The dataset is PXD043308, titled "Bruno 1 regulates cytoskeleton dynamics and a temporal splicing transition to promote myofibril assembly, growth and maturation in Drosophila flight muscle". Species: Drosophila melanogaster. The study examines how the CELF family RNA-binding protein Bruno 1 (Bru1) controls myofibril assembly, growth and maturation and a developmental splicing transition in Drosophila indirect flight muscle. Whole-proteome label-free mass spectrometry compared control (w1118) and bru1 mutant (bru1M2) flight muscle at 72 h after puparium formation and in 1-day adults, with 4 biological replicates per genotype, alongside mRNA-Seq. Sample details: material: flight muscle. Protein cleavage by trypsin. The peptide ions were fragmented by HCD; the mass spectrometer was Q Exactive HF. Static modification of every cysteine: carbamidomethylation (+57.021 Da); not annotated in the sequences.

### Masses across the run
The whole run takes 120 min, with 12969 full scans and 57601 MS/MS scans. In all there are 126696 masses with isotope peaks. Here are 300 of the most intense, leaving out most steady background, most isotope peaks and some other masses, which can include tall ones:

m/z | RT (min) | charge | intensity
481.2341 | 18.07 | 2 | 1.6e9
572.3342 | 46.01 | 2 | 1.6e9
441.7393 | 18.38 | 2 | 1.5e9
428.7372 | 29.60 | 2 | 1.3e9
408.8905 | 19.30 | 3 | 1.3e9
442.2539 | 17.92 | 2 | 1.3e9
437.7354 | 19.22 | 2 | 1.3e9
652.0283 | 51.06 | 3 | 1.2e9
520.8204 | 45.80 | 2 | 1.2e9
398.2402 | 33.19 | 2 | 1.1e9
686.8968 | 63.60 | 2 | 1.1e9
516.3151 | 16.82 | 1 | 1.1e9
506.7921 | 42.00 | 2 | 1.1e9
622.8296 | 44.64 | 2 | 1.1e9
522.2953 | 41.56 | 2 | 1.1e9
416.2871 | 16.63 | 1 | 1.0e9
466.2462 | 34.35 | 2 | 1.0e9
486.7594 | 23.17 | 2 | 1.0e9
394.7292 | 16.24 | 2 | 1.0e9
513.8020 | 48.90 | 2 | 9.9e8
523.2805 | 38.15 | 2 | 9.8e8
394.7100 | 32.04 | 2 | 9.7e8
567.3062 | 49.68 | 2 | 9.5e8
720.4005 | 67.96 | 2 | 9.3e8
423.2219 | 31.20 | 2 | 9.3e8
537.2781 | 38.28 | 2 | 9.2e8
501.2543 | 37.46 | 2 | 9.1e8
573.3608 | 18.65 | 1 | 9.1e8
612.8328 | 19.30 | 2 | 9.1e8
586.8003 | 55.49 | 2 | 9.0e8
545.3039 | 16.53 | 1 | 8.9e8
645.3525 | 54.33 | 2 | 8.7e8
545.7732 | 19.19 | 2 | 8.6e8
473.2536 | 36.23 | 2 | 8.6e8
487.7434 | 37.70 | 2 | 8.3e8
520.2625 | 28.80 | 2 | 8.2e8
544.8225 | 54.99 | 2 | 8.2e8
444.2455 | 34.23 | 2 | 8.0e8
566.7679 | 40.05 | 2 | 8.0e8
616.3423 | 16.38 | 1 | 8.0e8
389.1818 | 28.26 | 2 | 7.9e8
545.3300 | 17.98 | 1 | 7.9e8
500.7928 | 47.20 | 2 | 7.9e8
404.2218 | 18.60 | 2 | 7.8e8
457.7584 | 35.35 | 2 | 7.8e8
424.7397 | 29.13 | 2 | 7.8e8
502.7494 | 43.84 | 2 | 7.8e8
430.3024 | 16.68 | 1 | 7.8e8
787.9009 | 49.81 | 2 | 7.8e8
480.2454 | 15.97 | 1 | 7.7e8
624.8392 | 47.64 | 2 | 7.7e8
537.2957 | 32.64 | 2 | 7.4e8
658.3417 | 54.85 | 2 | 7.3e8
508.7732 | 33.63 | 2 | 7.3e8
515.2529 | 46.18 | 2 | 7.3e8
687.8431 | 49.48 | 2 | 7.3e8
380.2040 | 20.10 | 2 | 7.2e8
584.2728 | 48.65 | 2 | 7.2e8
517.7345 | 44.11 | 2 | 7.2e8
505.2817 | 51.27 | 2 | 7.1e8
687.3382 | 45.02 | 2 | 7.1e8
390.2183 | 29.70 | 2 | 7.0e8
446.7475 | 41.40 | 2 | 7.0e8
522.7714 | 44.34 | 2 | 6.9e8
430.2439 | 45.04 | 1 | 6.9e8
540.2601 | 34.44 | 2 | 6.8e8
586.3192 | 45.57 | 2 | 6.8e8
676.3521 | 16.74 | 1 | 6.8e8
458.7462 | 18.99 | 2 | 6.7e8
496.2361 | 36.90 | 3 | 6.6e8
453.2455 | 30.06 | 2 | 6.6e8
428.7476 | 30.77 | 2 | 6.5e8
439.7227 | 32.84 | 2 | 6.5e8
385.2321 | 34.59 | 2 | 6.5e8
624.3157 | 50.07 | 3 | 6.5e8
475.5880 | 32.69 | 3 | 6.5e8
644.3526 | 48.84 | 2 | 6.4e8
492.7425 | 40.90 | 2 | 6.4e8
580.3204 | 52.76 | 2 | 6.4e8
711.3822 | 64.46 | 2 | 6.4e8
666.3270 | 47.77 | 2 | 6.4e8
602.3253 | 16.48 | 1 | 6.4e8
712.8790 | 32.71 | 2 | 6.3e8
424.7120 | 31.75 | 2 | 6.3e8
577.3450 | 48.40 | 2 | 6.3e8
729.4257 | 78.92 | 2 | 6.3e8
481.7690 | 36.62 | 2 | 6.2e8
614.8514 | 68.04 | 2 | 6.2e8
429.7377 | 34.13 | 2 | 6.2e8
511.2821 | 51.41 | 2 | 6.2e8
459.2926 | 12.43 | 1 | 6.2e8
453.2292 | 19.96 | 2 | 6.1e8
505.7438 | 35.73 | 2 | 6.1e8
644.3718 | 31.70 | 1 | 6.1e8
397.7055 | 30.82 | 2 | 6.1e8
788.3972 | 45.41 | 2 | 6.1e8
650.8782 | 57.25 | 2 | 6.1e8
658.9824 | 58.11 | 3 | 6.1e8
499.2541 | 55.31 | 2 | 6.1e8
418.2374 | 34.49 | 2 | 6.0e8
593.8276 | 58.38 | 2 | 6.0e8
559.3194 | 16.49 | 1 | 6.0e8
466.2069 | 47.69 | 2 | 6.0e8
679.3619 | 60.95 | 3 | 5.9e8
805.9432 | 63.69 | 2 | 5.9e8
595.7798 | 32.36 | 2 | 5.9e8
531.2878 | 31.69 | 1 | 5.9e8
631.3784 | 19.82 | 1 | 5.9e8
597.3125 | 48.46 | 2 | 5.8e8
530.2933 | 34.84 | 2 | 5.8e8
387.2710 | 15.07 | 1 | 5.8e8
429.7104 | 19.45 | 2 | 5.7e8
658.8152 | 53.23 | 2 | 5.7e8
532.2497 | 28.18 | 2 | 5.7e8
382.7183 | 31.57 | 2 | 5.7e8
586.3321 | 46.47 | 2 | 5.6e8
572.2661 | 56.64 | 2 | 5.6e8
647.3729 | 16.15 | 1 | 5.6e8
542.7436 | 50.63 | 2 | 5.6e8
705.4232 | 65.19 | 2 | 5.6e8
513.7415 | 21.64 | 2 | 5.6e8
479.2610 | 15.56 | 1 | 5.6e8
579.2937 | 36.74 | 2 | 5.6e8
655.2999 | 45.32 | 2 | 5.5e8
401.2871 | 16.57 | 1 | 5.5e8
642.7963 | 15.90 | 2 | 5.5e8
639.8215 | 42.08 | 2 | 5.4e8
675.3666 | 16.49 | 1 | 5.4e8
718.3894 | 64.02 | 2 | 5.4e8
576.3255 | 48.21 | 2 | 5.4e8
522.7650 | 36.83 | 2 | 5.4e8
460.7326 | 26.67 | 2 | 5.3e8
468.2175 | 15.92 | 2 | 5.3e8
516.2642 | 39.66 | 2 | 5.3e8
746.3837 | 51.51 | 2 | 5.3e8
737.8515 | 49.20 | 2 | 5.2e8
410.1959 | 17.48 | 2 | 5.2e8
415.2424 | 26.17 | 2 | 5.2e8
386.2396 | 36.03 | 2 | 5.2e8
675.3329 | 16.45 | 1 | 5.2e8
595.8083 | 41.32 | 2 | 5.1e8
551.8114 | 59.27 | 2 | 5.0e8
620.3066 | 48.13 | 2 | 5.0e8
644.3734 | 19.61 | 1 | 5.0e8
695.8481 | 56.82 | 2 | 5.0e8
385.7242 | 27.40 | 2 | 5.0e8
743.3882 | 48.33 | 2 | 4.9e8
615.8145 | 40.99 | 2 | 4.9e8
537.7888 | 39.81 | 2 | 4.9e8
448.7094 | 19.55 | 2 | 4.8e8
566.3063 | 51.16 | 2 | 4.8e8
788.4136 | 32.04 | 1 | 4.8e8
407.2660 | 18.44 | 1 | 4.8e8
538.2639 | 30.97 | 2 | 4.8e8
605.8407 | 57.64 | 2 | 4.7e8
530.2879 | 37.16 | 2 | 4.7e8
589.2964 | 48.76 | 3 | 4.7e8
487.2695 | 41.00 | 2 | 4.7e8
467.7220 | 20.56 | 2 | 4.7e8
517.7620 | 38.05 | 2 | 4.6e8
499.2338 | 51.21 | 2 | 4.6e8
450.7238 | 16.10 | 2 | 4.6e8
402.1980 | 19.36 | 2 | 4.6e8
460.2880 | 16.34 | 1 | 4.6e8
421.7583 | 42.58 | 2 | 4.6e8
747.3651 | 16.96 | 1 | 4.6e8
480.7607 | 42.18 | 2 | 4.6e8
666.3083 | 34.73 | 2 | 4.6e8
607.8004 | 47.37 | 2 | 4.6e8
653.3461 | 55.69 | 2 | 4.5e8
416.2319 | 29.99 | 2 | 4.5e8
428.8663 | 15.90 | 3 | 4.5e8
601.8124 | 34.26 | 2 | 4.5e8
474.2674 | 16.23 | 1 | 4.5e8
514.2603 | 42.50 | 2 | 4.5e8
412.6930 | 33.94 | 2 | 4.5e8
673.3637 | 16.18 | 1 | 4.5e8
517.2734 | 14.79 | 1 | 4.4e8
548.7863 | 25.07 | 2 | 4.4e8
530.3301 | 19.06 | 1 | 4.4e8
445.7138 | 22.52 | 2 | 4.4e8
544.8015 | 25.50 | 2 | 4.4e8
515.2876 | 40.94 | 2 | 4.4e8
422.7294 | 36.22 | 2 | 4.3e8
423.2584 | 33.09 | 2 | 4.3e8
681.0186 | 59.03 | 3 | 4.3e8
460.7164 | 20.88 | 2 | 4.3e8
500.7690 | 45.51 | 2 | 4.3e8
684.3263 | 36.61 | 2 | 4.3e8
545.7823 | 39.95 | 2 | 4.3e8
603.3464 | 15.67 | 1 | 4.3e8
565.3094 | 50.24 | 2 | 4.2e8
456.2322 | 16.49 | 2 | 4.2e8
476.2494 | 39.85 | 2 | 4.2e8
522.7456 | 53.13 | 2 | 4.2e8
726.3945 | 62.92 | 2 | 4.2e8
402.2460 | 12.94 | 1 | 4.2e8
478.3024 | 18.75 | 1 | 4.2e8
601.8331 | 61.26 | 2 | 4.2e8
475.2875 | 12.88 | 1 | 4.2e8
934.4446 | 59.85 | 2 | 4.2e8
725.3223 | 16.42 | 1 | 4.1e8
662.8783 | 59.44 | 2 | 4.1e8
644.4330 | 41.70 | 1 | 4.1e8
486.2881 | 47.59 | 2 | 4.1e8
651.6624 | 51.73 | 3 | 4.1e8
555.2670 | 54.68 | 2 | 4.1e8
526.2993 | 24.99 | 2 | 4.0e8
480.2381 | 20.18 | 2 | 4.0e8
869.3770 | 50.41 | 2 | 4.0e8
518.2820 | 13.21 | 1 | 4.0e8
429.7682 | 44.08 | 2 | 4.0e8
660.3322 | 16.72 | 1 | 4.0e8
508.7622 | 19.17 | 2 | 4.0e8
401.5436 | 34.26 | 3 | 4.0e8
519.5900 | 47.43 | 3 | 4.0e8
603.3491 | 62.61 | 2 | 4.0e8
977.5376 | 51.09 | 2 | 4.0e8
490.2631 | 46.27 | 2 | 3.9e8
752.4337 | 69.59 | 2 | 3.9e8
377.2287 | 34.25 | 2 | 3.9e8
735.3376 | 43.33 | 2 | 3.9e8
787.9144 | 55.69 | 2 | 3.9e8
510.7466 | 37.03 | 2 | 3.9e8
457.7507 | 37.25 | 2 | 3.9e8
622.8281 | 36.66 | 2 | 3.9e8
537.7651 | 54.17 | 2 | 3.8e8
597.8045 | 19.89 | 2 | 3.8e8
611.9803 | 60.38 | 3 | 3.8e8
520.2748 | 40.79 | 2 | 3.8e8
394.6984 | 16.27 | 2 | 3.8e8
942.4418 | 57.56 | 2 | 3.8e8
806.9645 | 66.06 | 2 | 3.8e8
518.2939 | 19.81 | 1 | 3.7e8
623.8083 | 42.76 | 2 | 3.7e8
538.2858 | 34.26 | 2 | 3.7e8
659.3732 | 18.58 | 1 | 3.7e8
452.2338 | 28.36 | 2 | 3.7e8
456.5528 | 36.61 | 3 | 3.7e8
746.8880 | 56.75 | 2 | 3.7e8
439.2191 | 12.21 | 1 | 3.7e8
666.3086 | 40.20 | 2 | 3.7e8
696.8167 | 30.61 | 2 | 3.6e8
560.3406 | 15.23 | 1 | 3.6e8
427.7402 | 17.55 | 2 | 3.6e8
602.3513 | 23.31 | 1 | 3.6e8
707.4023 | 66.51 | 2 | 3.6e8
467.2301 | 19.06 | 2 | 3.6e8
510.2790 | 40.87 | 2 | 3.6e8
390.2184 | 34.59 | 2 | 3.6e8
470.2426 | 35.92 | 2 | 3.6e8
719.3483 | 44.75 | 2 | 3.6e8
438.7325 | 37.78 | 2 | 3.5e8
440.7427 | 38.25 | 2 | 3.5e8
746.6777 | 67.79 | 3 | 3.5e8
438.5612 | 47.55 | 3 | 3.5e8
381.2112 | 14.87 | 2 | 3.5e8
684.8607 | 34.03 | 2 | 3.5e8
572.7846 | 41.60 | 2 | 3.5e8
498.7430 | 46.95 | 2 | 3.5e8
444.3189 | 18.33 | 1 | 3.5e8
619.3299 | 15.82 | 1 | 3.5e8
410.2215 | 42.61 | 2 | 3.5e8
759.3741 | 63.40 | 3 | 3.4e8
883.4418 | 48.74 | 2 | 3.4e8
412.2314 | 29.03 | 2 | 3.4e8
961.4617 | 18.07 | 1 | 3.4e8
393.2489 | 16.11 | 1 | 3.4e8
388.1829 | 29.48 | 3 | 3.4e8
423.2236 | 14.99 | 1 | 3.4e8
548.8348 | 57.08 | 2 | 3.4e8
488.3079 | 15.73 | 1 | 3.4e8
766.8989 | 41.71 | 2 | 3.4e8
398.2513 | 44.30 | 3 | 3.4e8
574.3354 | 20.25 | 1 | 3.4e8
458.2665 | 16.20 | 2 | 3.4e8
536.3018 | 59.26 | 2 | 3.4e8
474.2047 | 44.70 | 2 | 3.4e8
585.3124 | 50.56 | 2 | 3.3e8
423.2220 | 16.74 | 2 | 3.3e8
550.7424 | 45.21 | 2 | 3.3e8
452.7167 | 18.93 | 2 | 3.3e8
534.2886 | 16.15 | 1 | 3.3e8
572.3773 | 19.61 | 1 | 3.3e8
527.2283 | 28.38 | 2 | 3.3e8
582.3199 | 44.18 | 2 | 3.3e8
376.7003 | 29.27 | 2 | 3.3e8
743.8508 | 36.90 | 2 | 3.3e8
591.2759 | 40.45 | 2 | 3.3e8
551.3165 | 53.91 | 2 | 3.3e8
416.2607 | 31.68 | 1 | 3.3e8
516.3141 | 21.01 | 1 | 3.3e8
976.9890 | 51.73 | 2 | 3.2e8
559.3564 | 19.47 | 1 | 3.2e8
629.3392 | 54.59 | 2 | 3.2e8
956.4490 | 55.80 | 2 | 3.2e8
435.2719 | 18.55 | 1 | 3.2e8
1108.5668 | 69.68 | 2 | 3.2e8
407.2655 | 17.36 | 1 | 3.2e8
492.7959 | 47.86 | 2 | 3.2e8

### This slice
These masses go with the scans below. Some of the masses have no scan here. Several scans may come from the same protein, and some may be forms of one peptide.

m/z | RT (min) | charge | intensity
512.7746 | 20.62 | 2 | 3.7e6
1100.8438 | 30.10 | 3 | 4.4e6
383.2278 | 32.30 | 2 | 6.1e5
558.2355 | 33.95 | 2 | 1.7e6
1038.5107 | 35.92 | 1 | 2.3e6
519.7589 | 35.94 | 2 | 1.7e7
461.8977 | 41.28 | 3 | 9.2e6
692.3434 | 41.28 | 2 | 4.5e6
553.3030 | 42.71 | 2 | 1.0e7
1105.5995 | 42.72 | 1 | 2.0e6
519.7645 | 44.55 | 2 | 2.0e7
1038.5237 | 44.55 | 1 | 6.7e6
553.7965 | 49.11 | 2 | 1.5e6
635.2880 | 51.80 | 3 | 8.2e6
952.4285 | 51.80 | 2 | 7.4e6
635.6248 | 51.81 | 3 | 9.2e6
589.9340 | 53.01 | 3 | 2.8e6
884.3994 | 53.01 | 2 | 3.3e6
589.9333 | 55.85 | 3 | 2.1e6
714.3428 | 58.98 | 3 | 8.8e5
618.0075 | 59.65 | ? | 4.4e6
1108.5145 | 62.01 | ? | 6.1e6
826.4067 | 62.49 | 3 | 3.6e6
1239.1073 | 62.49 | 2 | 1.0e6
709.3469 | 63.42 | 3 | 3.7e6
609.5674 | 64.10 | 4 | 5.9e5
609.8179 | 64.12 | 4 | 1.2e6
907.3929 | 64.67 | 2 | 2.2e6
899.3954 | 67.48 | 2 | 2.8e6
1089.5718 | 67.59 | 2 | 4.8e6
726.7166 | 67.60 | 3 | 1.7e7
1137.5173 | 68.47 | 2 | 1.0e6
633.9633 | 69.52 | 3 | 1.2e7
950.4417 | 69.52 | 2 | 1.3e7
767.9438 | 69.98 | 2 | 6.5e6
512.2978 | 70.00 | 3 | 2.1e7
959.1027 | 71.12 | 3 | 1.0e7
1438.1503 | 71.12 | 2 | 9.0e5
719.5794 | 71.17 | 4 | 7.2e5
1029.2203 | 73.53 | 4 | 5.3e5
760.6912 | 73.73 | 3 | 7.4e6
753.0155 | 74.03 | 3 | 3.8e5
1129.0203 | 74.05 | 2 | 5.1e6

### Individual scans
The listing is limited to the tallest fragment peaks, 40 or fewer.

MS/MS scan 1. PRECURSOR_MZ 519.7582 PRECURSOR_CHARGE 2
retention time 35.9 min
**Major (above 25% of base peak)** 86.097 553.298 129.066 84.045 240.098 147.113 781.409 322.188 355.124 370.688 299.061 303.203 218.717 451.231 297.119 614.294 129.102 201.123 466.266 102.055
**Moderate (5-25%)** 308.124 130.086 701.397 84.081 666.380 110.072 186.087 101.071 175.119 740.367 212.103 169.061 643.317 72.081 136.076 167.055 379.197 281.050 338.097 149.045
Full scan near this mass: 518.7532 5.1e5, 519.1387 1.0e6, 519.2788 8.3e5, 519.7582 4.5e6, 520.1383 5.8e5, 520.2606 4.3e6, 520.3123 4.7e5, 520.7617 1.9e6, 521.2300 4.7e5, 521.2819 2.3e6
Annotated peaks:
86.097	imm L/I
553.298	y5
84.045	imm E-18
240.098	b2-18
147.113	y1
781.409	y7
355.124	b3-18
303.203	y3
129.102	y1-18
201.123	int IS
466.266	y4
102.055	a1
308.124	int SYG
130.086	y1-17
84.081	imm K-17
666.380	y6
101.071	imm Q
72.081	imm V
136.076	imm Y
Proposed sequence: EQDISYGVK
Confidence: 0.99
Alternatives: none

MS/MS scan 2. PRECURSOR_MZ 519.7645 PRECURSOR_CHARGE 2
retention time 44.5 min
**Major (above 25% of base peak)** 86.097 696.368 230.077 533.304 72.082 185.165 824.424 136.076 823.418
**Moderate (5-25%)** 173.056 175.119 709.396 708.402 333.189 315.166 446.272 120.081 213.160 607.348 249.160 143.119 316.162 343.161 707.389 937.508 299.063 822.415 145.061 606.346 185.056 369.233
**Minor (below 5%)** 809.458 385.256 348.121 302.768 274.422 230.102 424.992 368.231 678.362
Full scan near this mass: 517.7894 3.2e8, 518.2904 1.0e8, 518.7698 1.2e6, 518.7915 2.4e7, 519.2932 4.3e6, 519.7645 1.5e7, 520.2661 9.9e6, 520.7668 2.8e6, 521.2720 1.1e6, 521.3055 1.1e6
Annotated peaks:
86.097	imm L/I
696.368	y6
230.077	b3
533.304	y5
136.076	imm Y
173.056	b2
175.119	y1
333.189	y3
315.166	a4
446.272	y4
316.162	y3-17
343.161	b4
145.061	a2
809.458	y7
678.362	y6-18
Proposed sequence: DGGLYSISAR
Confidence: 0.99
Alternatives: none

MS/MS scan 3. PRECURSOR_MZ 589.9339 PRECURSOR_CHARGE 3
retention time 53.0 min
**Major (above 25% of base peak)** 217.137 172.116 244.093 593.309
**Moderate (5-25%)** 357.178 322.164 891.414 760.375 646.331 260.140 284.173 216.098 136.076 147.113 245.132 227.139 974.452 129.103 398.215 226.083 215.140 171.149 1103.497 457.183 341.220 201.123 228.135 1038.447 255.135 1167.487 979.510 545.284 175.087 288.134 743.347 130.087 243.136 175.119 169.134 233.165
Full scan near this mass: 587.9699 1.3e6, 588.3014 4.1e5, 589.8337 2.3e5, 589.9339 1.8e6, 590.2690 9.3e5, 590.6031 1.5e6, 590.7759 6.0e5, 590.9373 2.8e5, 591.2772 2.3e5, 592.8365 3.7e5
Annotated peaks:
217.137	a2
357.178	int LNE
891.414	y7
760.375	y6
646.331	y5
284.173	y2
147.113	y1
245.132	b2
974.452	y8-64
129.103	y1-18
398.215	y3
1103.497	y9-64
1038.447	y8
1167.487	y9
545.284	y4
743.347	y6-17
130.087	y1-17
Proposed sequence: MLNELEM[+15.9949]MNTFNHK
Confidence: 0.95
Alternatives: none

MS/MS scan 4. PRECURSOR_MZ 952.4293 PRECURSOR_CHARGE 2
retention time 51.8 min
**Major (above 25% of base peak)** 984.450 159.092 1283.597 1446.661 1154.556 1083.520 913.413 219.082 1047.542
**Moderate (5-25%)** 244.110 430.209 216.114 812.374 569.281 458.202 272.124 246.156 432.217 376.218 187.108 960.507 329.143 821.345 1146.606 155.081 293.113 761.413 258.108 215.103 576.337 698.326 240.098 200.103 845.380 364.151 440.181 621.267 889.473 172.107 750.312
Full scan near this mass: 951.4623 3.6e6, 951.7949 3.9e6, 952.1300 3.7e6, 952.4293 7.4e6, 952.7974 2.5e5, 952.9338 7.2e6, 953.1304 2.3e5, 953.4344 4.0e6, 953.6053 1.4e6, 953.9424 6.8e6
Annotated peaks:
984.450	y9
159.092	imm W
1283.597	y12
1446.661	y13
1154.556	y11
1083.520	y10
913.413	y8
244.110	int GW
430.209	a4
216.114	int GW-28
812.374	y7
569.281	y5
458.202	b4
272.124	b3
246.156	y2
432.217	y4
187.108	a2
821.345	b7
293.113	int YE
258.108	int GEA
215.103	b2
698.326	y6
240.098	int GEA-18
845.380	y15^2
364.151	int YEA
621.267	b5
750.312	b6
Proposed sequence: DVGWYEAVATNEHGEAR
Confidence: 0.99
Alternatives: none

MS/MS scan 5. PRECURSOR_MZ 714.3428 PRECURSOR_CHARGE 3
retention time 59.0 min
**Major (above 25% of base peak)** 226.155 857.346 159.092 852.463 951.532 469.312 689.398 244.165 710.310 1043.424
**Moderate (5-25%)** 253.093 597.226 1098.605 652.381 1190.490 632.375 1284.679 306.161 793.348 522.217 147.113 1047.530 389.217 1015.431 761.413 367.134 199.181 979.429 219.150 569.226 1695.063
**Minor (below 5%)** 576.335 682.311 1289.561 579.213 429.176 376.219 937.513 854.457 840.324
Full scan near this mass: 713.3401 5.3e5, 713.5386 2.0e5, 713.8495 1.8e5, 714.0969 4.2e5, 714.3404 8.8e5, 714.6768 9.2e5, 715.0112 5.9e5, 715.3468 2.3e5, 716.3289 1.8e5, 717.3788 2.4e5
Annotated peaks:
226.155	y2-18
857.346	b7
159.092	imm W
852.463	y7
951.532	y8
469.312	y4
689.398	y6
244.165	y2
710.310	b6
1043.424	b8
253.093	b2
597.226	b5
1098.605	y9
1190.490	b9
632.375	y5
1284.679	y10
793.348	b7-64
522.217	b8^2
147.113	y1
389.217	int YPK
1015.431	a8
367.134	b3
979.429	b8-64
682.311	a6
1289.561	b10
579.213	b5-18
429.176	b7^2
840.324	b7-17
Proposed sequence: DHNTELM[+15.9949]WFVYGYPKPK
Confidence: 0.99
Alternatives: none

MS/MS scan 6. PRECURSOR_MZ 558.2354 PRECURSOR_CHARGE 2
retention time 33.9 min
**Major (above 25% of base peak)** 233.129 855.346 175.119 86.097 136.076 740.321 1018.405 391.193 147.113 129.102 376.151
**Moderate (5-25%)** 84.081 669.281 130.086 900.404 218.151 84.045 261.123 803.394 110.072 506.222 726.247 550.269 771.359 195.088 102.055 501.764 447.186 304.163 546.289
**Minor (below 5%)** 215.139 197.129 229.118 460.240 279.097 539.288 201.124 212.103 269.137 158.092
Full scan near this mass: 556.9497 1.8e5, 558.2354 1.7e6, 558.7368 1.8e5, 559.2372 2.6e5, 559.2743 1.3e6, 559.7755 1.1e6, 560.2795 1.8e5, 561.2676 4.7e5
Annotated peaks:
233.129	a2
855.346	y7
175.119	y1
136.076	imm Y
740.321	y6
1018.405	y8
391.193	y3
376.151	b3
669.281	y5
261.123	b2
506.222	y4
447.186	b4
279.097	int YD
158.092	y1-17
Proposed sequence: PYDAYDTDR
Confidence: 0.99
Alternatives: none

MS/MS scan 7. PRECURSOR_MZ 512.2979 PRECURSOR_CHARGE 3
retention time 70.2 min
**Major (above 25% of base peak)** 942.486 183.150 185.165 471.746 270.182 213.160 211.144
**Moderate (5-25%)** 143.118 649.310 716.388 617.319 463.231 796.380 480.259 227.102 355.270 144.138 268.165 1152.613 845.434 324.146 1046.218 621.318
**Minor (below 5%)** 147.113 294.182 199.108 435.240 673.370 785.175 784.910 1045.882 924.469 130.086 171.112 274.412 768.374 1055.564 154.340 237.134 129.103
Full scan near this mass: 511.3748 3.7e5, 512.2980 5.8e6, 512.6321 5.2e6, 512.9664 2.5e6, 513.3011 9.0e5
Annotated peaks:
942.486	y7
183.150	int IP-28
185.165	a2
471.746	y7^2
270.182	b3
213.160	b2
211.144	int IP
143.118	int GI-28
649.310	int PEVHW
716.388	y5
617.319	y4
463.231	y3-17
796.380	int PEVHWF
480.259	y3
227.102	int PE
268.165	int GIP
1152.613	y9
845.434	y6
324.146	int HW
147.113	y1
294.182	y2
199.108	int PE-28
673.370	int PLPEVH
924.469	y7-18
130.086	y1-17
171.112	int GI
1055.564	y8
237.134	int VH
129.103	y1-18
Proposed sequence: LVGIPLPEVHWFK
Confidence: 0.99
Alternatives: none

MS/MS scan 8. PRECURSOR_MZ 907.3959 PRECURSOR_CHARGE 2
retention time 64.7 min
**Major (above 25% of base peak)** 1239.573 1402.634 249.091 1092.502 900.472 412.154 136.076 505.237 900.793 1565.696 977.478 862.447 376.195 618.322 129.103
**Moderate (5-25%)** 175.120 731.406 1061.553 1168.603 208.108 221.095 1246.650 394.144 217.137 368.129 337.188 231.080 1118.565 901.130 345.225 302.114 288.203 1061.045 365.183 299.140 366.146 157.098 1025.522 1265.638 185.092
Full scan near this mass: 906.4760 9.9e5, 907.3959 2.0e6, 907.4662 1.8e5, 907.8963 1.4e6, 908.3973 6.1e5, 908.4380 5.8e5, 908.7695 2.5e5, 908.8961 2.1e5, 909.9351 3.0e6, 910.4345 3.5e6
Annotated peaks:
1239.573	y11
1402.634	y12
249.091	b2
1092.502	y10
412.154	b3
136.076	imm Y
505.237	y5
1565.696	y13
977.478	y9
862.447	y8
376.195	y4
618.322	y6
175.120	y1
731.406	y7
221.095	a2
394.144	b3-18
231.080	b2-18
185.092	b2-64
Proposed sequence: M[+15.9949]TYYFDDMLIESGGR
Confidence: 0.99
Alternatives: none

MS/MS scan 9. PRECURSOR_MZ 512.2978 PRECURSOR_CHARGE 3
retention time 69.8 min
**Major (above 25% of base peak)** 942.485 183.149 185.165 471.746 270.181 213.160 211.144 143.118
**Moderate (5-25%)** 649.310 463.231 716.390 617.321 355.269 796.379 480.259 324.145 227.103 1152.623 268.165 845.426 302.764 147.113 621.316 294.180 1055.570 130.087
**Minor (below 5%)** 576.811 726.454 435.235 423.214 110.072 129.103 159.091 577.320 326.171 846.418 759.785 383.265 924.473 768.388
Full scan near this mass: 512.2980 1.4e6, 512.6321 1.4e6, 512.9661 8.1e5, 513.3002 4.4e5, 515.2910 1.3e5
The same precursor as scan 7 and at about the same time. Recurring here: that scan's y3, y4, y5, y6, y7, y7^2, y8 and y9.
Annotated peaks:
942.485	y7
183.149	int IP-28
185.165	a2
471.746	y7^2
270.181	b3
213.160	b2
211.144	int IP
649.310	int PEVHW
463.231	y3-17
716.390	y5
617.321	y4
355.269	a4
796.379	int PEVHWF
480.259	y3
324.145	int HW
227.103	int PE
1152.623	y9
268.165	int GIP
845.426	y6
147.113	y1
294.180	y2
1055.570	y8
130.087	y1-17
576.811	y9^2
423.214	y6^2
110.072	imm H
129.103	y1-18
159.091	imm W
326.171	int PEV
383.265	b4
924.473	y7-18
Proposed sequence: LVGIPLPEVHWFK
Confidence: 0.99
Alternatives: none

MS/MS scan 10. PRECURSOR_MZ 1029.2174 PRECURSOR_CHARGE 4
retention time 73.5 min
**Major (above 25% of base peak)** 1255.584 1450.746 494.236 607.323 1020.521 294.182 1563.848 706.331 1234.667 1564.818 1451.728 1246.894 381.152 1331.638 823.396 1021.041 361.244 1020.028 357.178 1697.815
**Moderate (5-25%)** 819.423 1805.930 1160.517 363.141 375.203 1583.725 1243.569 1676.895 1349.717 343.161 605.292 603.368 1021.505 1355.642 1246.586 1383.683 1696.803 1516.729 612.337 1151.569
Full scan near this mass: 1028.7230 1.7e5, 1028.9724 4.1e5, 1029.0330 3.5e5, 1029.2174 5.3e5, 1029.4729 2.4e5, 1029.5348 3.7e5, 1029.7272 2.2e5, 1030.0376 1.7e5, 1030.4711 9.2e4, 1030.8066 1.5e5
Annotated peaks:
1255.584	y10
294.182	y2
375.203	b3
1383.683	y11
Proposed sequence: IFNPYGDDICHAELFYDSLDSQQKPLEDQYTDFK with an M+2 precursor
Confidence: 0.50
Alternatives: IFN[+0.9840]PYGDDICHAELFYDSLDSQQKPLEDQYTDFK with an M+1 precursor (confidence 0.05)
Deamidation and a 13C precursor both add about 1 Da.

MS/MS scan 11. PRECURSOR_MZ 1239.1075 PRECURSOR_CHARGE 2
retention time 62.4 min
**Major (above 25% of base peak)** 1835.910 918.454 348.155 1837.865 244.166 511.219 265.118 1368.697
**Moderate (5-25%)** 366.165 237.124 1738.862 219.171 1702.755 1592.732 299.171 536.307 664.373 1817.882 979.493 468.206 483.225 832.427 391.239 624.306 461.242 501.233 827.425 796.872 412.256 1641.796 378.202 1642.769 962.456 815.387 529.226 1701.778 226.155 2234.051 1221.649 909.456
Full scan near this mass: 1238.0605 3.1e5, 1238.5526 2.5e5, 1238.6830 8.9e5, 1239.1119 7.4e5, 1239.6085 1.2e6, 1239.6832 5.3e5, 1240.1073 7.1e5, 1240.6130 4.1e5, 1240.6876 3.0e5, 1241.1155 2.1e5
Annotated peaks:
1835.910	y16
918.454	y16^2
348.155	b3-18
244.166	y2
511.219	b4-18
265.118	b2
1368.697	y11
366.165	b3
237.124	a2
1738.862	y15
1817.882	y16-18
468.206	int PPGTD
391.239	y3
624.306	b5-18
501.233	a4
1641.796	y14
378.202	int TYL
962.456	b17^2
529.226	b4
226.155	y2-18
2234.051	b19
1221.649	y10
909.456	y16-18^2
Proposed sequence: TYTYLPPGTDFRPETSPYFPK
Confidence: 0.99
Alternatives: none

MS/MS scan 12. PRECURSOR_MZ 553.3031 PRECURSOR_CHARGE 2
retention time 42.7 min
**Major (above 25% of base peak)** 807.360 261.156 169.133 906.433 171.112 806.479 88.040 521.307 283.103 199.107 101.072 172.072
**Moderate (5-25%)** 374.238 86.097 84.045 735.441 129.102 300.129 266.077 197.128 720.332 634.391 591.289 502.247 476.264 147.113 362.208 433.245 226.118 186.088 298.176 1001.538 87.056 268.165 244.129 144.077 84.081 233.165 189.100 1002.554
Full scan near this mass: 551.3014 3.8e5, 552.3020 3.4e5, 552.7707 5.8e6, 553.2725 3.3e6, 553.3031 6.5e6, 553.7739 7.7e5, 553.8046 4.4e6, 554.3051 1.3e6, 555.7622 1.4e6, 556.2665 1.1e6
Annotated peaks:
261.156	y2
806.479	y7
521.307	y4
283.103	b3-17
101.072	imm Q
172.072	b2
374.238	y3
86.097	imm L/I
84.045	imm Q-17
735.441	y6
129.102	y1-18
300.129	b3
634.391	y5
147.113	y1
362.208	int TLF
433.245	int ATLF
87.056	a1
244.129	y2-17
144.077	a2
84.081	imm K-17
Proposed sequence: NGQATLFINK
Confidence: 0.99
Alternatives: none
Probably co-isolated: TPVSEDMLGR/2 at m/z 552.77, with b2 199.107, b3 298.176, y4 476.264, y5 591.289, y6 720.332, y8 906.433

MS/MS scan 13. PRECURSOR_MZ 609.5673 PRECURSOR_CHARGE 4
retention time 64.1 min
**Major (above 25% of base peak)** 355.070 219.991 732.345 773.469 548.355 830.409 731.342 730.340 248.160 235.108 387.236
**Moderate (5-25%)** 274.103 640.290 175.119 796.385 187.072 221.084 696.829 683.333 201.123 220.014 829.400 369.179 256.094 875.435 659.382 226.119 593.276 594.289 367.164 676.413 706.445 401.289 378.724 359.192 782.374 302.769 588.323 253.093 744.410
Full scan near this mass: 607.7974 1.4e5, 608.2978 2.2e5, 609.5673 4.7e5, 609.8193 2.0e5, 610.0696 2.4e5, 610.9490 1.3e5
Annotated peaks:
732.345	b13^2
773.469	y6
548.355	y4
235.108	a2
387.236	y6^2
640.290	b11^2
175.119	y1
796.385	b14^2
696.829	b12^2
659.382	y5-17
676.413	y5
401.289	y3
378.724	y6-17^2
Proposed sequence: DFDIERPPHDGLAQAPQFLLR
Confidence: 0.90
Alternatives: none

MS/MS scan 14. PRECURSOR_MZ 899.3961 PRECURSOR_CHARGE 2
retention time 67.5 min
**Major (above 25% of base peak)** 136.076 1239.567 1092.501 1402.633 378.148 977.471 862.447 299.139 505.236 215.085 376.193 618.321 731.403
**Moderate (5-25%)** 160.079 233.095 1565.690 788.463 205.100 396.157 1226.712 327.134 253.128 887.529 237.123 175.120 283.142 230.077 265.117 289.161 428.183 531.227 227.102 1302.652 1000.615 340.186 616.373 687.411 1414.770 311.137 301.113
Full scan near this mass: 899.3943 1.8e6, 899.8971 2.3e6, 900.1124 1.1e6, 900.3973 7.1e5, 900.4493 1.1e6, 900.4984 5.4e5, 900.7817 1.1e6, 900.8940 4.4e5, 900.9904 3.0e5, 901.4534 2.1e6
Against scan 8, the neutral mass is about 16.00 Da lighter. The peaks in common include that scan's y6, y7, y8, y9, y10, y11, y12 and y13. Shifted by that mass: that scan's b2 to 233.095, b3 to 396.157.
Annotated peaks:
136.076	imm Y
1239.567	y11
1092.501	y10
1402.633	y12
378.148	b3-18
977.471	y9
862.447	y8
299.139	int YY-28
505.236	y5
215.085	b2-18
376.193	y4
618.321	y6
731.403	y7
233.095	b2
1565.690	y13
205.100	a2
396.157	b3
327.134	int YY
237.123	int TY-28
175.120	y1
283.142	int YF-28
265.117	int TY
289.161	y3
428.183	int TYY
311.137	int YF
Proposed sequence: MTYYFDDMLIESGGR
Confidence: 0.99
Alternatives: none

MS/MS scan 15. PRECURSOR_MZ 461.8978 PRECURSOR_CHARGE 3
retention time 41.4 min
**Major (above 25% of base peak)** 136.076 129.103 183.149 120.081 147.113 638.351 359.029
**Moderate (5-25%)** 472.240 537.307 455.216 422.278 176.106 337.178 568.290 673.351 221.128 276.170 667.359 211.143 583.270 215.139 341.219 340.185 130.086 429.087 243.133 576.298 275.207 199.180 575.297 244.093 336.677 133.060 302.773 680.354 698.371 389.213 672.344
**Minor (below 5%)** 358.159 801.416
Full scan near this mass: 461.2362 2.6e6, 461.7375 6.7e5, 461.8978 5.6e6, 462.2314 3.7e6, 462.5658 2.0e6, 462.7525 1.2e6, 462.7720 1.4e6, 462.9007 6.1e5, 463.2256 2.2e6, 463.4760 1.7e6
Annotated peaks:
136.076	imm Y
129.103	y1-18
183.149	a2
120.081	imm F
147.113	y1
638.351	y5
537.307	y4
455.216	b4
422.278	y3
276.170	int FK
211.143	b2
583.270	b5
215.139	int LE-28
340.185	b3
130.086	y1-17
243.133	int LE
275.207	y2
244.093	int DQ
358.159	int LED
801.416	y6
Proposed sequence: PLEDQYTDFKK
Confidence: 0.99
Alternatives: none

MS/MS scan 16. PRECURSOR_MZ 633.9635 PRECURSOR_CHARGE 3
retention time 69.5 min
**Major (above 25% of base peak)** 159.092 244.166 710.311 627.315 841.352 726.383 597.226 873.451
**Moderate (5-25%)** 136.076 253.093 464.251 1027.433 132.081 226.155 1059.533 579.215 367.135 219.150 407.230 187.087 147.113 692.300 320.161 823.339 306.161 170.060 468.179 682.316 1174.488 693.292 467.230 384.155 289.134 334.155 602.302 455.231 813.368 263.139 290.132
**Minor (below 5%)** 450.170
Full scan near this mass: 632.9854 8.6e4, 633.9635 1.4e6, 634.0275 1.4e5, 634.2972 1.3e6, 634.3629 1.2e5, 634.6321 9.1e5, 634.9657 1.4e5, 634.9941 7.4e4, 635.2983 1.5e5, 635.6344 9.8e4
Compared with scan 5, the neutral mass is about 241.14 Da lighter. Recurring here: scan 5's b2, b3, b5, b6, y1 and y2.
Annotated peaks:
159.092	imm W
244.166	y2
710.311	b6
627.315	y5
841.352	b7
726.383	y6
597.226	b5
873.451	y7
136.076	imm Y
253.093	b2
464.251	y4
1027.433	b8
226.155	y2-18
1059.533	y8
579.215	b5-18
367.135	b3
407.230	y3
147.113	y1
692.300	b6-18
320.161	int VYG
823.339	b7-18
306.161	int WF-28
682.316	a6
467.230	int FVYG
384.155	int YGY
334.155	int WF
263.139	int VY
450.170	b4-18
Proposed sequence: DHNTELMWFVYGYPK
Confidence: 0.99
Alternatives: none

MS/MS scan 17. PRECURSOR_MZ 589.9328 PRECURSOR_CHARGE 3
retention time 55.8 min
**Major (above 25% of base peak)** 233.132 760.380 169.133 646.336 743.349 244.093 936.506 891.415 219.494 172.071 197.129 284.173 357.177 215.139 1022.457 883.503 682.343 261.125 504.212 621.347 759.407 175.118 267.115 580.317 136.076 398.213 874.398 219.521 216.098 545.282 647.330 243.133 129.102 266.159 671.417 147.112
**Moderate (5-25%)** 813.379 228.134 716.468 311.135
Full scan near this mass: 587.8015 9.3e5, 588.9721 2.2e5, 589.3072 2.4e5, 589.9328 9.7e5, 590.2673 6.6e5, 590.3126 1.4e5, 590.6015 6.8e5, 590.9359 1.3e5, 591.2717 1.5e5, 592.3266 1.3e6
The same precursor as scan 3, but 3 min later. A modification may sit on another residue here, which would move the fragments between the two sites. The peaks in common include scan 3's y1, y2, y3, y4, y5, y6 and y7.
Annotated peaks:
233.132	a2
760.380	y6
646.336	y5
743.349	y6-17
891.415	y7
197.129	b2-64
284.173	y2
357.177	int LNE
1022.457	y8
682.343	b6-64
261.125	b2
504.212	b4
398.213	y3
874.398	y7-17
545.282	y4
129.102	y1-18
266.159	y2-18
147.112	y1
813.379	b7-64
Proposed sequence: M[+15.9949]LNELEMMNTFNHK
Confidence: 0.99
Alternatives: none

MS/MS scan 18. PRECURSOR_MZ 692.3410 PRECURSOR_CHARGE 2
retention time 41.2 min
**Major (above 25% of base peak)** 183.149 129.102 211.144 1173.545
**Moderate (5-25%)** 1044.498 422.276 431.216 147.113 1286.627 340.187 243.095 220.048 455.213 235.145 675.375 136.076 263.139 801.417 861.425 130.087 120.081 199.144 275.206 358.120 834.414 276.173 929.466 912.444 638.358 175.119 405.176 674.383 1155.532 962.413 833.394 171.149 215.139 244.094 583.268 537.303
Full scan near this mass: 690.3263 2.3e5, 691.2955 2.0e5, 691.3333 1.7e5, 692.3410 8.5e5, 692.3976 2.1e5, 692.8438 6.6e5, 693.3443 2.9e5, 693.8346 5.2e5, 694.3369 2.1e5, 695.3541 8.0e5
The same neutral mass as scan 15, at another charge and at about the same time. Recurring here: that scan's b4, b5, y1, y2, y3, y4, y5 and y6.
Annotated peaks:
183.149	a2
129.102	y1-18
211.144	b2
1173.545	y9
1044.498	y8
422.276	y3
147.113	y1
1286.627	y10
340.187	b3
455.213	b4
136.076	imm Y
801.417	y6
130.087	y1-17
120.081	imm F
275.206	y2
276.173	int FK
929.466	y7
912.444	y7-17
638.358	y5
1155.532	y9-18
962.413	b8
244.094	int DQ
583.268	b5
537.303	y4
Proposed sequence: PLEDQYTDFKK
Confidence: 0.99
Alternatives: none

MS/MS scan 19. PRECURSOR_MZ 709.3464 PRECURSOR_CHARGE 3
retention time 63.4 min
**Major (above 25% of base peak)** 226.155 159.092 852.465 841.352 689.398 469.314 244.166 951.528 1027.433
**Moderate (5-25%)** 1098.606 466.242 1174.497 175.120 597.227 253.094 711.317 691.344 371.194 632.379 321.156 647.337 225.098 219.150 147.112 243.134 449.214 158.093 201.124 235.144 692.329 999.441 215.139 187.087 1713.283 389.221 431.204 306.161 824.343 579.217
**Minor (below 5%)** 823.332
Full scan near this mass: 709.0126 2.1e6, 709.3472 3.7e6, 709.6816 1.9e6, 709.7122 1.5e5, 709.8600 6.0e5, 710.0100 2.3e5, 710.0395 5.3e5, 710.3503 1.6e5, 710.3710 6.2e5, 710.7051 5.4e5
Annotated peaks:
226.155	y2-18
159.092	imm W
852.465	y7
841.352	b7
689.398	y6
469.314	y4
244.166	y2
951.528	y8
1027.433	b8
1098.606	y9
1174.497	b9
597.227	b5
253.094	b2
632.379	y5
225.098	a2
147.112	y1
243.134	int EL
999.441	a8
215.139	int EL-28
389.221	int YPK
824.343	b7-18+i
579.217	b5-18
823.332	b7-18
Proposed sequence: DHNTELMWFVYGYPKPK with an M+1 precursor
Confidence: 0.99
Alternatives: none

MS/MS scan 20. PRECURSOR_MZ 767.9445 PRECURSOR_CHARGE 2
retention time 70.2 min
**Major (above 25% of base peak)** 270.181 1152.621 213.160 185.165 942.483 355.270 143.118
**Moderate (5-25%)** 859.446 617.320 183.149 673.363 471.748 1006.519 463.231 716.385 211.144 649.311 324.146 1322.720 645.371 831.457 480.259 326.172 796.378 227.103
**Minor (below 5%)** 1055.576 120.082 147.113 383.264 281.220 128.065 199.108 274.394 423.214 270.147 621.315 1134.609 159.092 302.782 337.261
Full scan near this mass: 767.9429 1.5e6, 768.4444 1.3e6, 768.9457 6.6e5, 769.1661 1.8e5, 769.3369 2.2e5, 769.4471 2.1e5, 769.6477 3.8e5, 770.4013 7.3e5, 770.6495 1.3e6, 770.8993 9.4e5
Same neutral mass as scan 7, in a different charge state and at about the same time. The peaks in common include scan 7's y1, y3, y4, y5, y7, y7^2, y8 and y9.
Annotated peaks:
270.181	b3
1152.621	y9
213.160	b2
185.165	a2
942.483	y7
355.270	a4
617.320	y4
183.149	int IP-28
673.363	int PLPEVH
471.748	y7^2
463.231	y3-17
716.385	y5
211.144	int IP
649.311	int PEVHW
324.146	int HW
1322.720	y11
480.259	y3
326.172	int PEV
796.378	int PEVHWF
227.103	int PE
1055.576	y8
120.082	imm F
147.113	y1
383.264	b4
199.108	int PE-28
423.214	y6^2
1134.609	y9-18
159.092	imm W
Proposed sequence: LVGIPLPEVHWFK
Confidence: 0.99
Alternatives: none

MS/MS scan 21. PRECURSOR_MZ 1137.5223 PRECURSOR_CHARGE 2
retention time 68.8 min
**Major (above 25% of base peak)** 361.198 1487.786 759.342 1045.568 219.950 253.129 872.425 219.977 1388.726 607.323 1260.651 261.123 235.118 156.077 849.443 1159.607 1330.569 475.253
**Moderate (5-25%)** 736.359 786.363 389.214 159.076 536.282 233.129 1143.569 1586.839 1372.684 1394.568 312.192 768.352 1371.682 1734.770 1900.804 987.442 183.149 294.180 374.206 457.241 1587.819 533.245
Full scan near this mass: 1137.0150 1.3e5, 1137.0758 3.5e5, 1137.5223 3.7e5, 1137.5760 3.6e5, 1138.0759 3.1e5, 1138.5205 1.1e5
Annotated peaks:
361.198	y2
759.342	y6
872.425	y7
261.123	b2
1330.569	y11-64
475.253	b4
233.129	a2
1394.568	y11
312.192	int PIT
1734.770	y14-64
987.442	y8
294.180	int PIT-18
374.206	b3
457.241	b4-18
533.245	y4
Proposed sequence: YPITYQIEM[+15.9949]MDLPEGDWR with an M+1 precursor
Confidence: 0.60
Alternatives: YPITYQIEMM[+15.9949]DLPEGDWR with an M+1 precursor (confidence 0.35)
These differ only in where the modification sits.

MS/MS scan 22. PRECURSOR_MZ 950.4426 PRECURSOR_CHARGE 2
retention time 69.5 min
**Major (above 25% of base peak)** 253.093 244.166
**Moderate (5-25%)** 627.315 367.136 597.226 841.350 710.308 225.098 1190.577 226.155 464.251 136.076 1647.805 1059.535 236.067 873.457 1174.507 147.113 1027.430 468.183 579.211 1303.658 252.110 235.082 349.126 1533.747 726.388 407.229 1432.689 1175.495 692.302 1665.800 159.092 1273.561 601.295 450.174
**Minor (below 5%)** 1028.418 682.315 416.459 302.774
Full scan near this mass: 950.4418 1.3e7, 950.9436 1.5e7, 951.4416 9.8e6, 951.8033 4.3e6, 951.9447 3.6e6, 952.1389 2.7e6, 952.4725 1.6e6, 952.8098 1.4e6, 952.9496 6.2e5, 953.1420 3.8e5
The same neutral mass as scan 16, in a different charge state and at about the same time. Shared peaks include that scan's y1, y2, y3, y4, y5, y6, y7 and y8.
Annotated peaks:
253.093	b2
244.166	y2
627.315	y5
367.136	b3
597.226	b5
841.350	b7
710.308	b6
225.098	a2
1190.577	y9
226.155	y2-18
464.251	y4
136.076	imm Y
1647.805	y13
1059.535	y8
873.457	y7
1174.507	b9
147.113	y1
1027.430	b8
468.183	b4
579.211	b5-18
1303.658	y10
252.110	int HN
235.082	b2-18
349.126	b3-18
1533.747	y12
726.388	y6
407.229	y3
1432.689	y11
692.302	b6-18
159.092	imm W
1273.561	b10
450.174	b4-18
682.315	a6
Proposed sequence: DHNTELMWFVYGYPK
Confidence: 0.99
Alternatives: none

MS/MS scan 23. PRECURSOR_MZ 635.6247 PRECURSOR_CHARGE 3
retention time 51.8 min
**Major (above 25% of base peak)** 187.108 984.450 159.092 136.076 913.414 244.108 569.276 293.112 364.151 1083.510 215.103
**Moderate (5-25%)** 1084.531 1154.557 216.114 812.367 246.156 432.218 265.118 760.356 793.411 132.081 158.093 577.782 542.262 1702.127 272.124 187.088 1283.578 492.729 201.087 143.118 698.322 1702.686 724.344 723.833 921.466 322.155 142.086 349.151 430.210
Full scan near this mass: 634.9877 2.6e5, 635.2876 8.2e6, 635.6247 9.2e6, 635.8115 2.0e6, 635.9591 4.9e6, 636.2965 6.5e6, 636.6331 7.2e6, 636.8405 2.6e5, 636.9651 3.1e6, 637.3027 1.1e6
Annotated peaks:
187.108	a2
984.450	y9
159.092	imm W
136.076	imm Y
913.414	y8
244.108	int GW
569.276	y5
293.112	int YE
364.151	int YEA
1083.510	y10
215.103	b2
1154.557	y11
216.114	int GW-28
812.367	y7
246.156	y2
432.218	y4
265.118	int YE-28
158.093	y1-17
577.782	y11^2
542.262	y10^2
272.124	b3
492.729	y9^2
201.087	int EA
698.322	y6
723.833	y13^2
Proposed sequence: DVGWYEAVATNEHGEAR with an M+1 precursor
Confidence: 0.99
Alternatives: none

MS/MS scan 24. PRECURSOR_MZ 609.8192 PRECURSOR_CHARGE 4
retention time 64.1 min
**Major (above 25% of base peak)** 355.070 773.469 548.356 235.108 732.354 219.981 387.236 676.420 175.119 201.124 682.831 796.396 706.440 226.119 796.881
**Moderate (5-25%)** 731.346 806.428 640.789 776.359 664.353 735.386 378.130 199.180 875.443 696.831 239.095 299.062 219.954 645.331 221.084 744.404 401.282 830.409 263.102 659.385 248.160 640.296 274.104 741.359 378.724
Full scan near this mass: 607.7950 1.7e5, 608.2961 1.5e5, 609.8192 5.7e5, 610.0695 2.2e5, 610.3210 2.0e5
Annotated peaks:
773.469	y6
548.356	y4
235.108	a2
732.354	b13^2
387.236	y6^2
676.420	y5
175.119	y1
226.119	int PQ
776.359	b6
378.130	b3
696.831	b12^2
401.282	y3
263.102	b2
659.385	y5-17
640.296	b11^2
378.724	y6-17^2
Proposed sequence: DFDIERPPHDGLAQAPQFLLR with an M+1 precursor
Confidence: 0.98
Alternatives: none

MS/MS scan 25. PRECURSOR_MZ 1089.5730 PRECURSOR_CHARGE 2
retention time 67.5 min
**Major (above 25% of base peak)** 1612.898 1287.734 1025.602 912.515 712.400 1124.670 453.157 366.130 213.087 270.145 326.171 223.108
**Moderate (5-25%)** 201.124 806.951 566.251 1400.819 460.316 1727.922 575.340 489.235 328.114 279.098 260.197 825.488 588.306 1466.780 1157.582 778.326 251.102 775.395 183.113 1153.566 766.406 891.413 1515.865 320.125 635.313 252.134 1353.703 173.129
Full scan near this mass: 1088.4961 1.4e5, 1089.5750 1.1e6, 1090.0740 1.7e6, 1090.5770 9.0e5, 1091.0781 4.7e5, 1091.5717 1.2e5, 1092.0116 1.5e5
Annotated peaks:
1612.898	y14
1287.734	y11
1025.602	y9
912.515	y8
712.400	y6
1124.670	y10
366.130	int SYD
213.087	int DP
270.145	b3-18
326.171	int PDI
223.108	int SY-28
201.124	b2
806.951	y14^2
566.251	b5
1400.819	y12
460.316	y4
1727.922	y15
575.340	y5
489.235	int PDIY
328.114	int DPD
279.098	int YD
260.197	y2
825.488	y7
588.306	int PDIYV
778.326	b7
251.102	int SY
183.113	b2-18
891.413	b8
173.129	a2
Proposed sequence: ISSYDPDIYVLSIHDSIIK
Confidence: 0.99
Alternatives: none

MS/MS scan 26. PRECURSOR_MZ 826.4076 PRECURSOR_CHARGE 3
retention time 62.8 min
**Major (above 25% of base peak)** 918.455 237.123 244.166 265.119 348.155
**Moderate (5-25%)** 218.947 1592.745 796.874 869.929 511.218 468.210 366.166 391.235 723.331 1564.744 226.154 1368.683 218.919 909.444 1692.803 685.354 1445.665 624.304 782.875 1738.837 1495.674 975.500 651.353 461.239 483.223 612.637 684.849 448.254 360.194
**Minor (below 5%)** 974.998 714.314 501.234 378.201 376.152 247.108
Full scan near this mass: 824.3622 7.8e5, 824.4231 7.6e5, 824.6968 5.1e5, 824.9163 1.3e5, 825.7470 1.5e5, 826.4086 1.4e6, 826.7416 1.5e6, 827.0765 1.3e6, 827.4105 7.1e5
Same neutral mass as scan 11, at another charge and at about the same time. The peaks in common include scan 11's b2, b3, y2, y3, y11, y15 and y16^2.
Annotated peaks:
918.455	y16^2
237.123	a2
244.166	y2
265.119	b2
348.155	b3-18
869.929	y15^2
511.218	b4-18
468.210	int PPGTD
366.166	b3
391.235	y3
226.154	y2-18
1368.683	y11
909.444	y16-18^2
685.354	y11^2+i
624.304	b5-18
1738.837	y15
975.500	y17^2+i
651.353	y5
684.849	y11^2
360.194	int TYL-18
974.998	y17^2
378.201	int TYL
247.108	b2-18
Proposed sequence: TYTYLPPGTDFRPETSPYFPK
Confidence: 0.90
Alternatives: none

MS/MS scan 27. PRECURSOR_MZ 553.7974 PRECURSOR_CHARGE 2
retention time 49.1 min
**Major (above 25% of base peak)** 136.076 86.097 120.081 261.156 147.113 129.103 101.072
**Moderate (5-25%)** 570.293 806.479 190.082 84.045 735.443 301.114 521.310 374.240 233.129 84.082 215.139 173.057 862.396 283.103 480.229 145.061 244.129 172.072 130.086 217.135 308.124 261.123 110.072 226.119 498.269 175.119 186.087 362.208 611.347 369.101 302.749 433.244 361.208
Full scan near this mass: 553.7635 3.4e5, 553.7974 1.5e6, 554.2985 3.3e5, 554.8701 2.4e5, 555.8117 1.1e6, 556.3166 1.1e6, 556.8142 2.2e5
Compared with scan 12, this peptide measures about 0.99 Da heavier. The peaks in common include scan 12's y1, y2, y3, y4, y6 and y7. Moved by the same mass: that scan's b2 to 173.057, b3 to 301.114.
Annotated peaks:
86.097	imm L/I
120.081	imm F
261.156	y2
147.113	y1
129.103	y1-18
101.072	imm Q
806.479	y7
84.045	imm Q-17
735.443	y6
301.114	b3
521.310	y4
374.240	y3
84.082	imm K-17
215.139	int TL
173.057	b2
283.103	b3-18
145.061	a2
244.129	y2-17
130.086	y1-17
186.087	int GQ
362.208	int TLF
433.244	int ATLF
Proposed sequence: N[+0.9840]GQATLFINK
Confidence: 0.90
Alternatives: NGQ[+0.9840]ATLFINK (confidence 0.05)
These differ only in where the modification sits.

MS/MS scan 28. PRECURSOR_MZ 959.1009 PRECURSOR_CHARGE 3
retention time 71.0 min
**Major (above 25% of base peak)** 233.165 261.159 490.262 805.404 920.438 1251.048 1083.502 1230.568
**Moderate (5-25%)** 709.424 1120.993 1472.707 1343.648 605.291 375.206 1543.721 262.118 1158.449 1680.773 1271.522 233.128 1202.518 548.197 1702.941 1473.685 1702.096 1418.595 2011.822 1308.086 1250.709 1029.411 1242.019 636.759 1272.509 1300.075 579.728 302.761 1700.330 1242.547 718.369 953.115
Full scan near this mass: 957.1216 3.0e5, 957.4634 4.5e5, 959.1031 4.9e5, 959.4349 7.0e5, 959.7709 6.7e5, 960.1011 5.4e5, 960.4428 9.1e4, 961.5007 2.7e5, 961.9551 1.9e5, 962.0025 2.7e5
Annotated peaks:
233.165	a2
261.159	b2
490.262	y4
805.404	y7
920.438	y8
1251.048	y21^2
1083.502	y9
1230.568	y10
1120.993	y19^2
1472.707	y12
1343.648	y11
605.291	y5
375.206	b3
1543.721	y13
262.118	int FN
1680.773	y14
1202.518	y20^2
548.197	int PYGDD
1308.086	y22^2
1242.547	y21-17^2
718.369	y6
953.115	precursor-18^3
Proposed sequence: IFNPYGDDICHAELFYDSLDSQQK
Confidence: 0.99
Alternatives: none

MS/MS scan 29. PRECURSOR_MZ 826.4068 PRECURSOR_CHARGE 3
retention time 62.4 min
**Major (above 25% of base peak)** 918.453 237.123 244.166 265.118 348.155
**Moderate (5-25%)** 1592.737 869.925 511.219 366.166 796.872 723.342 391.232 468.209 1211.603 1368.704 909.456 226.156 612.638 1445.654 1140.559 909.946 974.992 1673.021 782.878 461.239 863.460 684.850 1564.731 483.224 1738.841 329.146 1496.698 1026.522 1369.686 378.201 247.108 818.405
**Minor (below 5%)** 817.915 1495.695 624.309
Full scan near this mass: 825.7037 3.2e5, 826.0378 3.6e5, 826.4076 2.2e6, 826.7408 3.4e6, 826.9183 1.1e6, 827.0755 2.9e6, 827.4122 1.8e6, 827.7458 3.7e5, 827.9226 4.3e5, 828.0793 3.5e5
Same neutral mass as scan 11, in a different charge state and at about the same time. Recurring here: scan 11's b2, b3, y2, y3, y11, y15 and y16^2.
Annotated peaks:
918.453	y16^2
237.123	a2
244.166	y2
265.118	b2
348.155	b3-18
869.925	y15^2
511.219	b4-18
366.166	b3
391.232	y3
468.209	int PPGTD
1368.704	y11
226.156	y2-18
909.946	y16-17^2
974.992	y17^2
684.850	y11^2
1738.841	y15
378.201	int TYL
247.108	b2-18
818.405	b7-18
Proposed sequence: TYTYLPPGTDFRPETSPYFPK
Confidence: 0.90
Alternatives: none

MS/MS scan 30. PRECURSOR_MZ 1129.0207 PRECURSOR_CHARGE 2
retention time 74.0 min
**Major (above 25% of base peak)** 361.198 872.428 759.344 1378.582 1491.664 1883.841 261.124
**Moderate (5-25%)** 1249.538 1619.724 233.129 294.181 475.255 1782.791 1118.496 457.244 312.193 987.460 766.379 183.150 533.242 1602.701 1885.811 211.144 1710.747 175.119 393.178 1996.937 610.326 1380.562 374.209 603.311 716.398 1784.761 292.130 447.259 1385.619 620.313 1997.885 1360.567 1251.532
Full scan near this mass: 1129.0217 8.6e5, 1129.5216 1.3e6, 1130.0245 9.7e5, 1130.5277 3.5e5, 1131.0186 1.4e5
Annotated peaks:
361.198	y2
872.428	y7
759.344	y6
1378.582	y11
1491.664	y12
1883.841	y15
261.124	b2
1249.538	y10
1619.724	y13
233.129	a2
294.181	int PIT-18
475.255	b4
1782.791	y14
1118.496	y9
457.244	b4-18
312.193	int PIT
987.460	y8
766.379	b6
183.150	int PI-28
1602.701	y13-17
211.144	int PI
175.119	y1
393.178	int TYQ
1996.937	y16
374.209	b3
603.311	int PITYQ
716.398	int PITYQI
292.130	int YQ
447.259	a4
1385.619	b11
620.313	b5-18
1360.567	y11-18
Proposed sequence: YPITYQIEMMDLPEGDWR
Confidence: 0.99
Alternatives: none

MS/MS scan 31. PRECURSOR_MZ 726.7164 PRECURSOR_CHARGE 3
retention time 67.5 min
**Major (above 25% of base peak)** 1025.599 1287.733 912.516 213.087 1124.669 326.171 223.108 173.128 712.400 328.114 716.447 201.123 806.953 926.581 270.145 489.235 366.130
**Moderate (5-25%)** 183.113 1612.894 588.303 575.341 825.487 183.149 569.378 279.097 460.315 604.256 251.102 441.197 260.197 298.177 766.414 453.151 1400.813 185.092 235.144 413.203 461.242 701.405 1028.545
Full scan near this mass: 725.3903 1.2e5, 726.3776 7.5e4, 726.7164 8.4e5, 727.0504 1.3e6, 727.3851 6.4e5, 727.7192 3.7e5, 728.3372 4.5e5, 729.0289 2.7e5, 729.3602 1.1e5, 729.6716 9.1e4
Same neutral mass as scan 25, at another charge and at about the same time. Shared peaks include that scan's y7, y8, y9, y10, y11, y12, y14 and y14^2.
Annotated peaks:
1025.599	y9
1287.733	y11
912.516	y8
213.087	int DP
1124.669	y10
326.171	int PDI
223.108	int SY-28
173.128	a2
712.400	y6
328.114	int DPD
201.123	b2
806.953	y14^2
270.145	b3-18
489.235	int PDIY
366.130	int SYD
183.113	b2-18
1612.894	y14
588.303	int PDIYV
575.341	y5
825.487	y7
279.097	int YD
460.315	y4
251.102	int SY
441.197	int DPDI
260.197	y2
1400.813	y12
185.092	int DP-28
Proposed sequence: ISSYDPDIYVLSIHDSIIK
Confidence: 0.99
Alternatives: none

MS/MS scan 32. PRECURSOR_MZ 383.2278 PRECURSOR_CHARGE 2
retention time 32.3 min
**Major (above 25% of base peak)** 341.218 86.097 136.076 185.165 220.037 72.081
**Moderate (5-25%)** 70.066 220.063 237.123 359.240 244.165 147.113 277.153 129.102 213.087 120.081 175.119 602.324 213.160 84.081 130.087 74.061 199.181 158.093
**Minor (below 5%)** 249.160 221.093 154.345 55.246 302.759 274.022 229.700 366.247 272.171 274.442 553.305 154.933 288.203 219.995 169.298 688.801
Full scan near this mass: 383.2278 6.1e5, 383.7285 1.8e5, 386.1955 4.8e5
Annotated peaks:
341.218	y3
86.097	imm L/I
185.165	a2
72.081	imm V
70.066	imm P
244.165	y2
147.113	y1
277.153	y5^2
129.102	y1-18
213.087	int PD
213.160	b2
84.081	imm K-17
130.087	y1-17
Proposed sequence: LVPDPPK
Confidence: 0.90
Alternatives: none

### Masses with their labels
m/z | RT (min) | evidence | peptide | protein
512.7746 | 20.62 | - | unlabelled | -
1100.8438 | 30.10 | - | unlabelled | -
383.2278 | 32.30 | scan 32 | LVPDPPK | Obsc
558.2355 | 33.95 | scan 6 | PYDAYDTDR | Obsc
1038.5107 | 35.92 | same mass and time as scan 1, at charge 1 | EQDISYGVK | Obsc
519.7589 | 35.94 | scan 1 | EQDISYGVK | Obsc
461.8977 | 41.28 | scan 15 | PLEDQYTDFKK | Obsc
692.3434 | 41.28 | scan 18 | PLEDQYTDFKK | Obsc
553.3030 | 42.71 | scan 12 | NGQATLFINK | Obsc
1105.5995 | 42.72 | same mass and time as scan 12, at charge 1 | NGQATLFINK | Obsc
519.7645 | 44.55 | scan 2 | DGGLYSISAR | Obsc
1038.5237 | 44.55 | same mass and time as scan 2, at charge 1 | DGGLYSISAR | Obsc
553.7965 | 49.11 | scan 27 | N[+0.9840]GQATLFINK (site uncertain) | Obsc
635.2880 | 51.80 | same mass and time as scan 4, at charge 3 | DVGWYEAVATNEHGEAR | Obsc
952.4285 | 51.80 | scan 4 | DVGWYEAVATNEHGEAR | Obsc
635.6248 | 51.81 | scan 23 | DVGWYEAVATNEHGEAR with an M+1 precursor | Obsc
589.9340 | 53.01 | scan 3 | MLNELEM[+15.9949]MNTFNHK | Obsc
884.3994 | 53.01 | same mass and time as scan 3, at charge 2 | MLNELEM[+15.9949]MNTFNHK | Obsc
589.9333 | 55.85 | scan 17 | M[+15.9949]LNELEMMNTFNHK | Obsc
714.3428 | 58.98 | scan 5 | DHNTELM[+15.9949]WFVYGYPKPK | Obsc
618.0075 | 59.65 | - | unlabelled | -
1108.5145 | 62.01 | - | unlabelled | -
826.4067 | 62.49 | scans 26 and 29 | TYTYLPPGTDFRPETSPYFPK | Obsc
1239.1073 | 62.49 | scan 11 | TYTYLPPGTDFRPETSPYFPK | Obsc
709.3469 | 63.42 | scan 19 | DHNTELMWFVYGYPKPK with an M+1 precursor | Obsc
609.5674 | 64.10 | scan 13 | DFDIERPPHDGLAQAPQFLLR | Obsc
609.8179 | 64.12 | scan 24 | DFDIERPPHDGLAQAPQFLLR with an M+1 precursor | Obsc
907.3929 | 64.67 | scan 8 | M[+15.9949]TYYFDDMLIESGGR | Obsc
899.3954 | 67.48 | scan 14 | MTYYFDDMLIESGGR | Obsc
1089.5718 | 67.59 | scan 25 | ISSYDPDIYVLSIHDSIIK | Obsc
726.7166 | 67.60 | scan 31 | ISSYDPDIYVLSIHDSIIK | Obsc
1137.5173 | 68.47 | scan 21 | YPITYQIEM[+15.9949]MDLPEGDWR with an M+1 precursor (site uncertain) | Obsc
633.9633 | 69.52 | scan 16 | DHNTELMWFVYGYPK | Obsc
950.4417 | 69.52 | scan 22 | DHNTELMWFVYGYPK | Obsc
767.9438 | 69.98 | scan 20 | LVGIPLPEVHWFK | Obsc
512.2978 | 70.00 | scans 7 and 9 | LVGIPLPEVHWFK | Obsc
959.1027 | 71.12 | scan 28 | IFNPYGDDICHAELFYDSLDSQQK | Obsc
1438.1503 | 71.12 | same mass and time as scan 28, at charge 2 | IFNPYGDDICHAELFYDSLDSQQK | Obsc
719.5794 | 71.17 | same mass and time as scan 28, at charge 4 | IFNPYGDDICHAELFYDSLDSQQK | Obsc
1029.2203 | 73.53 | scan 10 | IFNPYGDDICHAELFYDSLDSQQKPLEDQYTDFK with an M+2 precursor (only a guess) | Obsc, if the peptide is right
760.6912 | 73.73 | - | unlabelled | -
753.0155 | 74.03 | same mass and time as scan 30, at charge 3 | YPITYQIEMMDLPEGDWR | Obsc
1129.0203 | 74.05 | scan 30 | YPITYQIEMMDLPEGDWR | Obsc

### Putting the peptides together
- Scans 1, 2, 3, 4, 5, 6, 7, 8, 9, 11, 12, 13, 14, 15, 16, 17, 18, 19, 20, 21, 22, 23, 24, 25, 26, 27, 28, 29, 30, 31 and 32: 17 peptides of Protein Obscurin (Obsc, A8DYP0). These scans cover residues 2792-2826, 2864-2881, 2929-3018, 3026-3035, 3040-3056, 3090-3102, 3115-3143, 3227-3240 and 3245-3253 of its 4218 residues. Scan 10 may belong here too.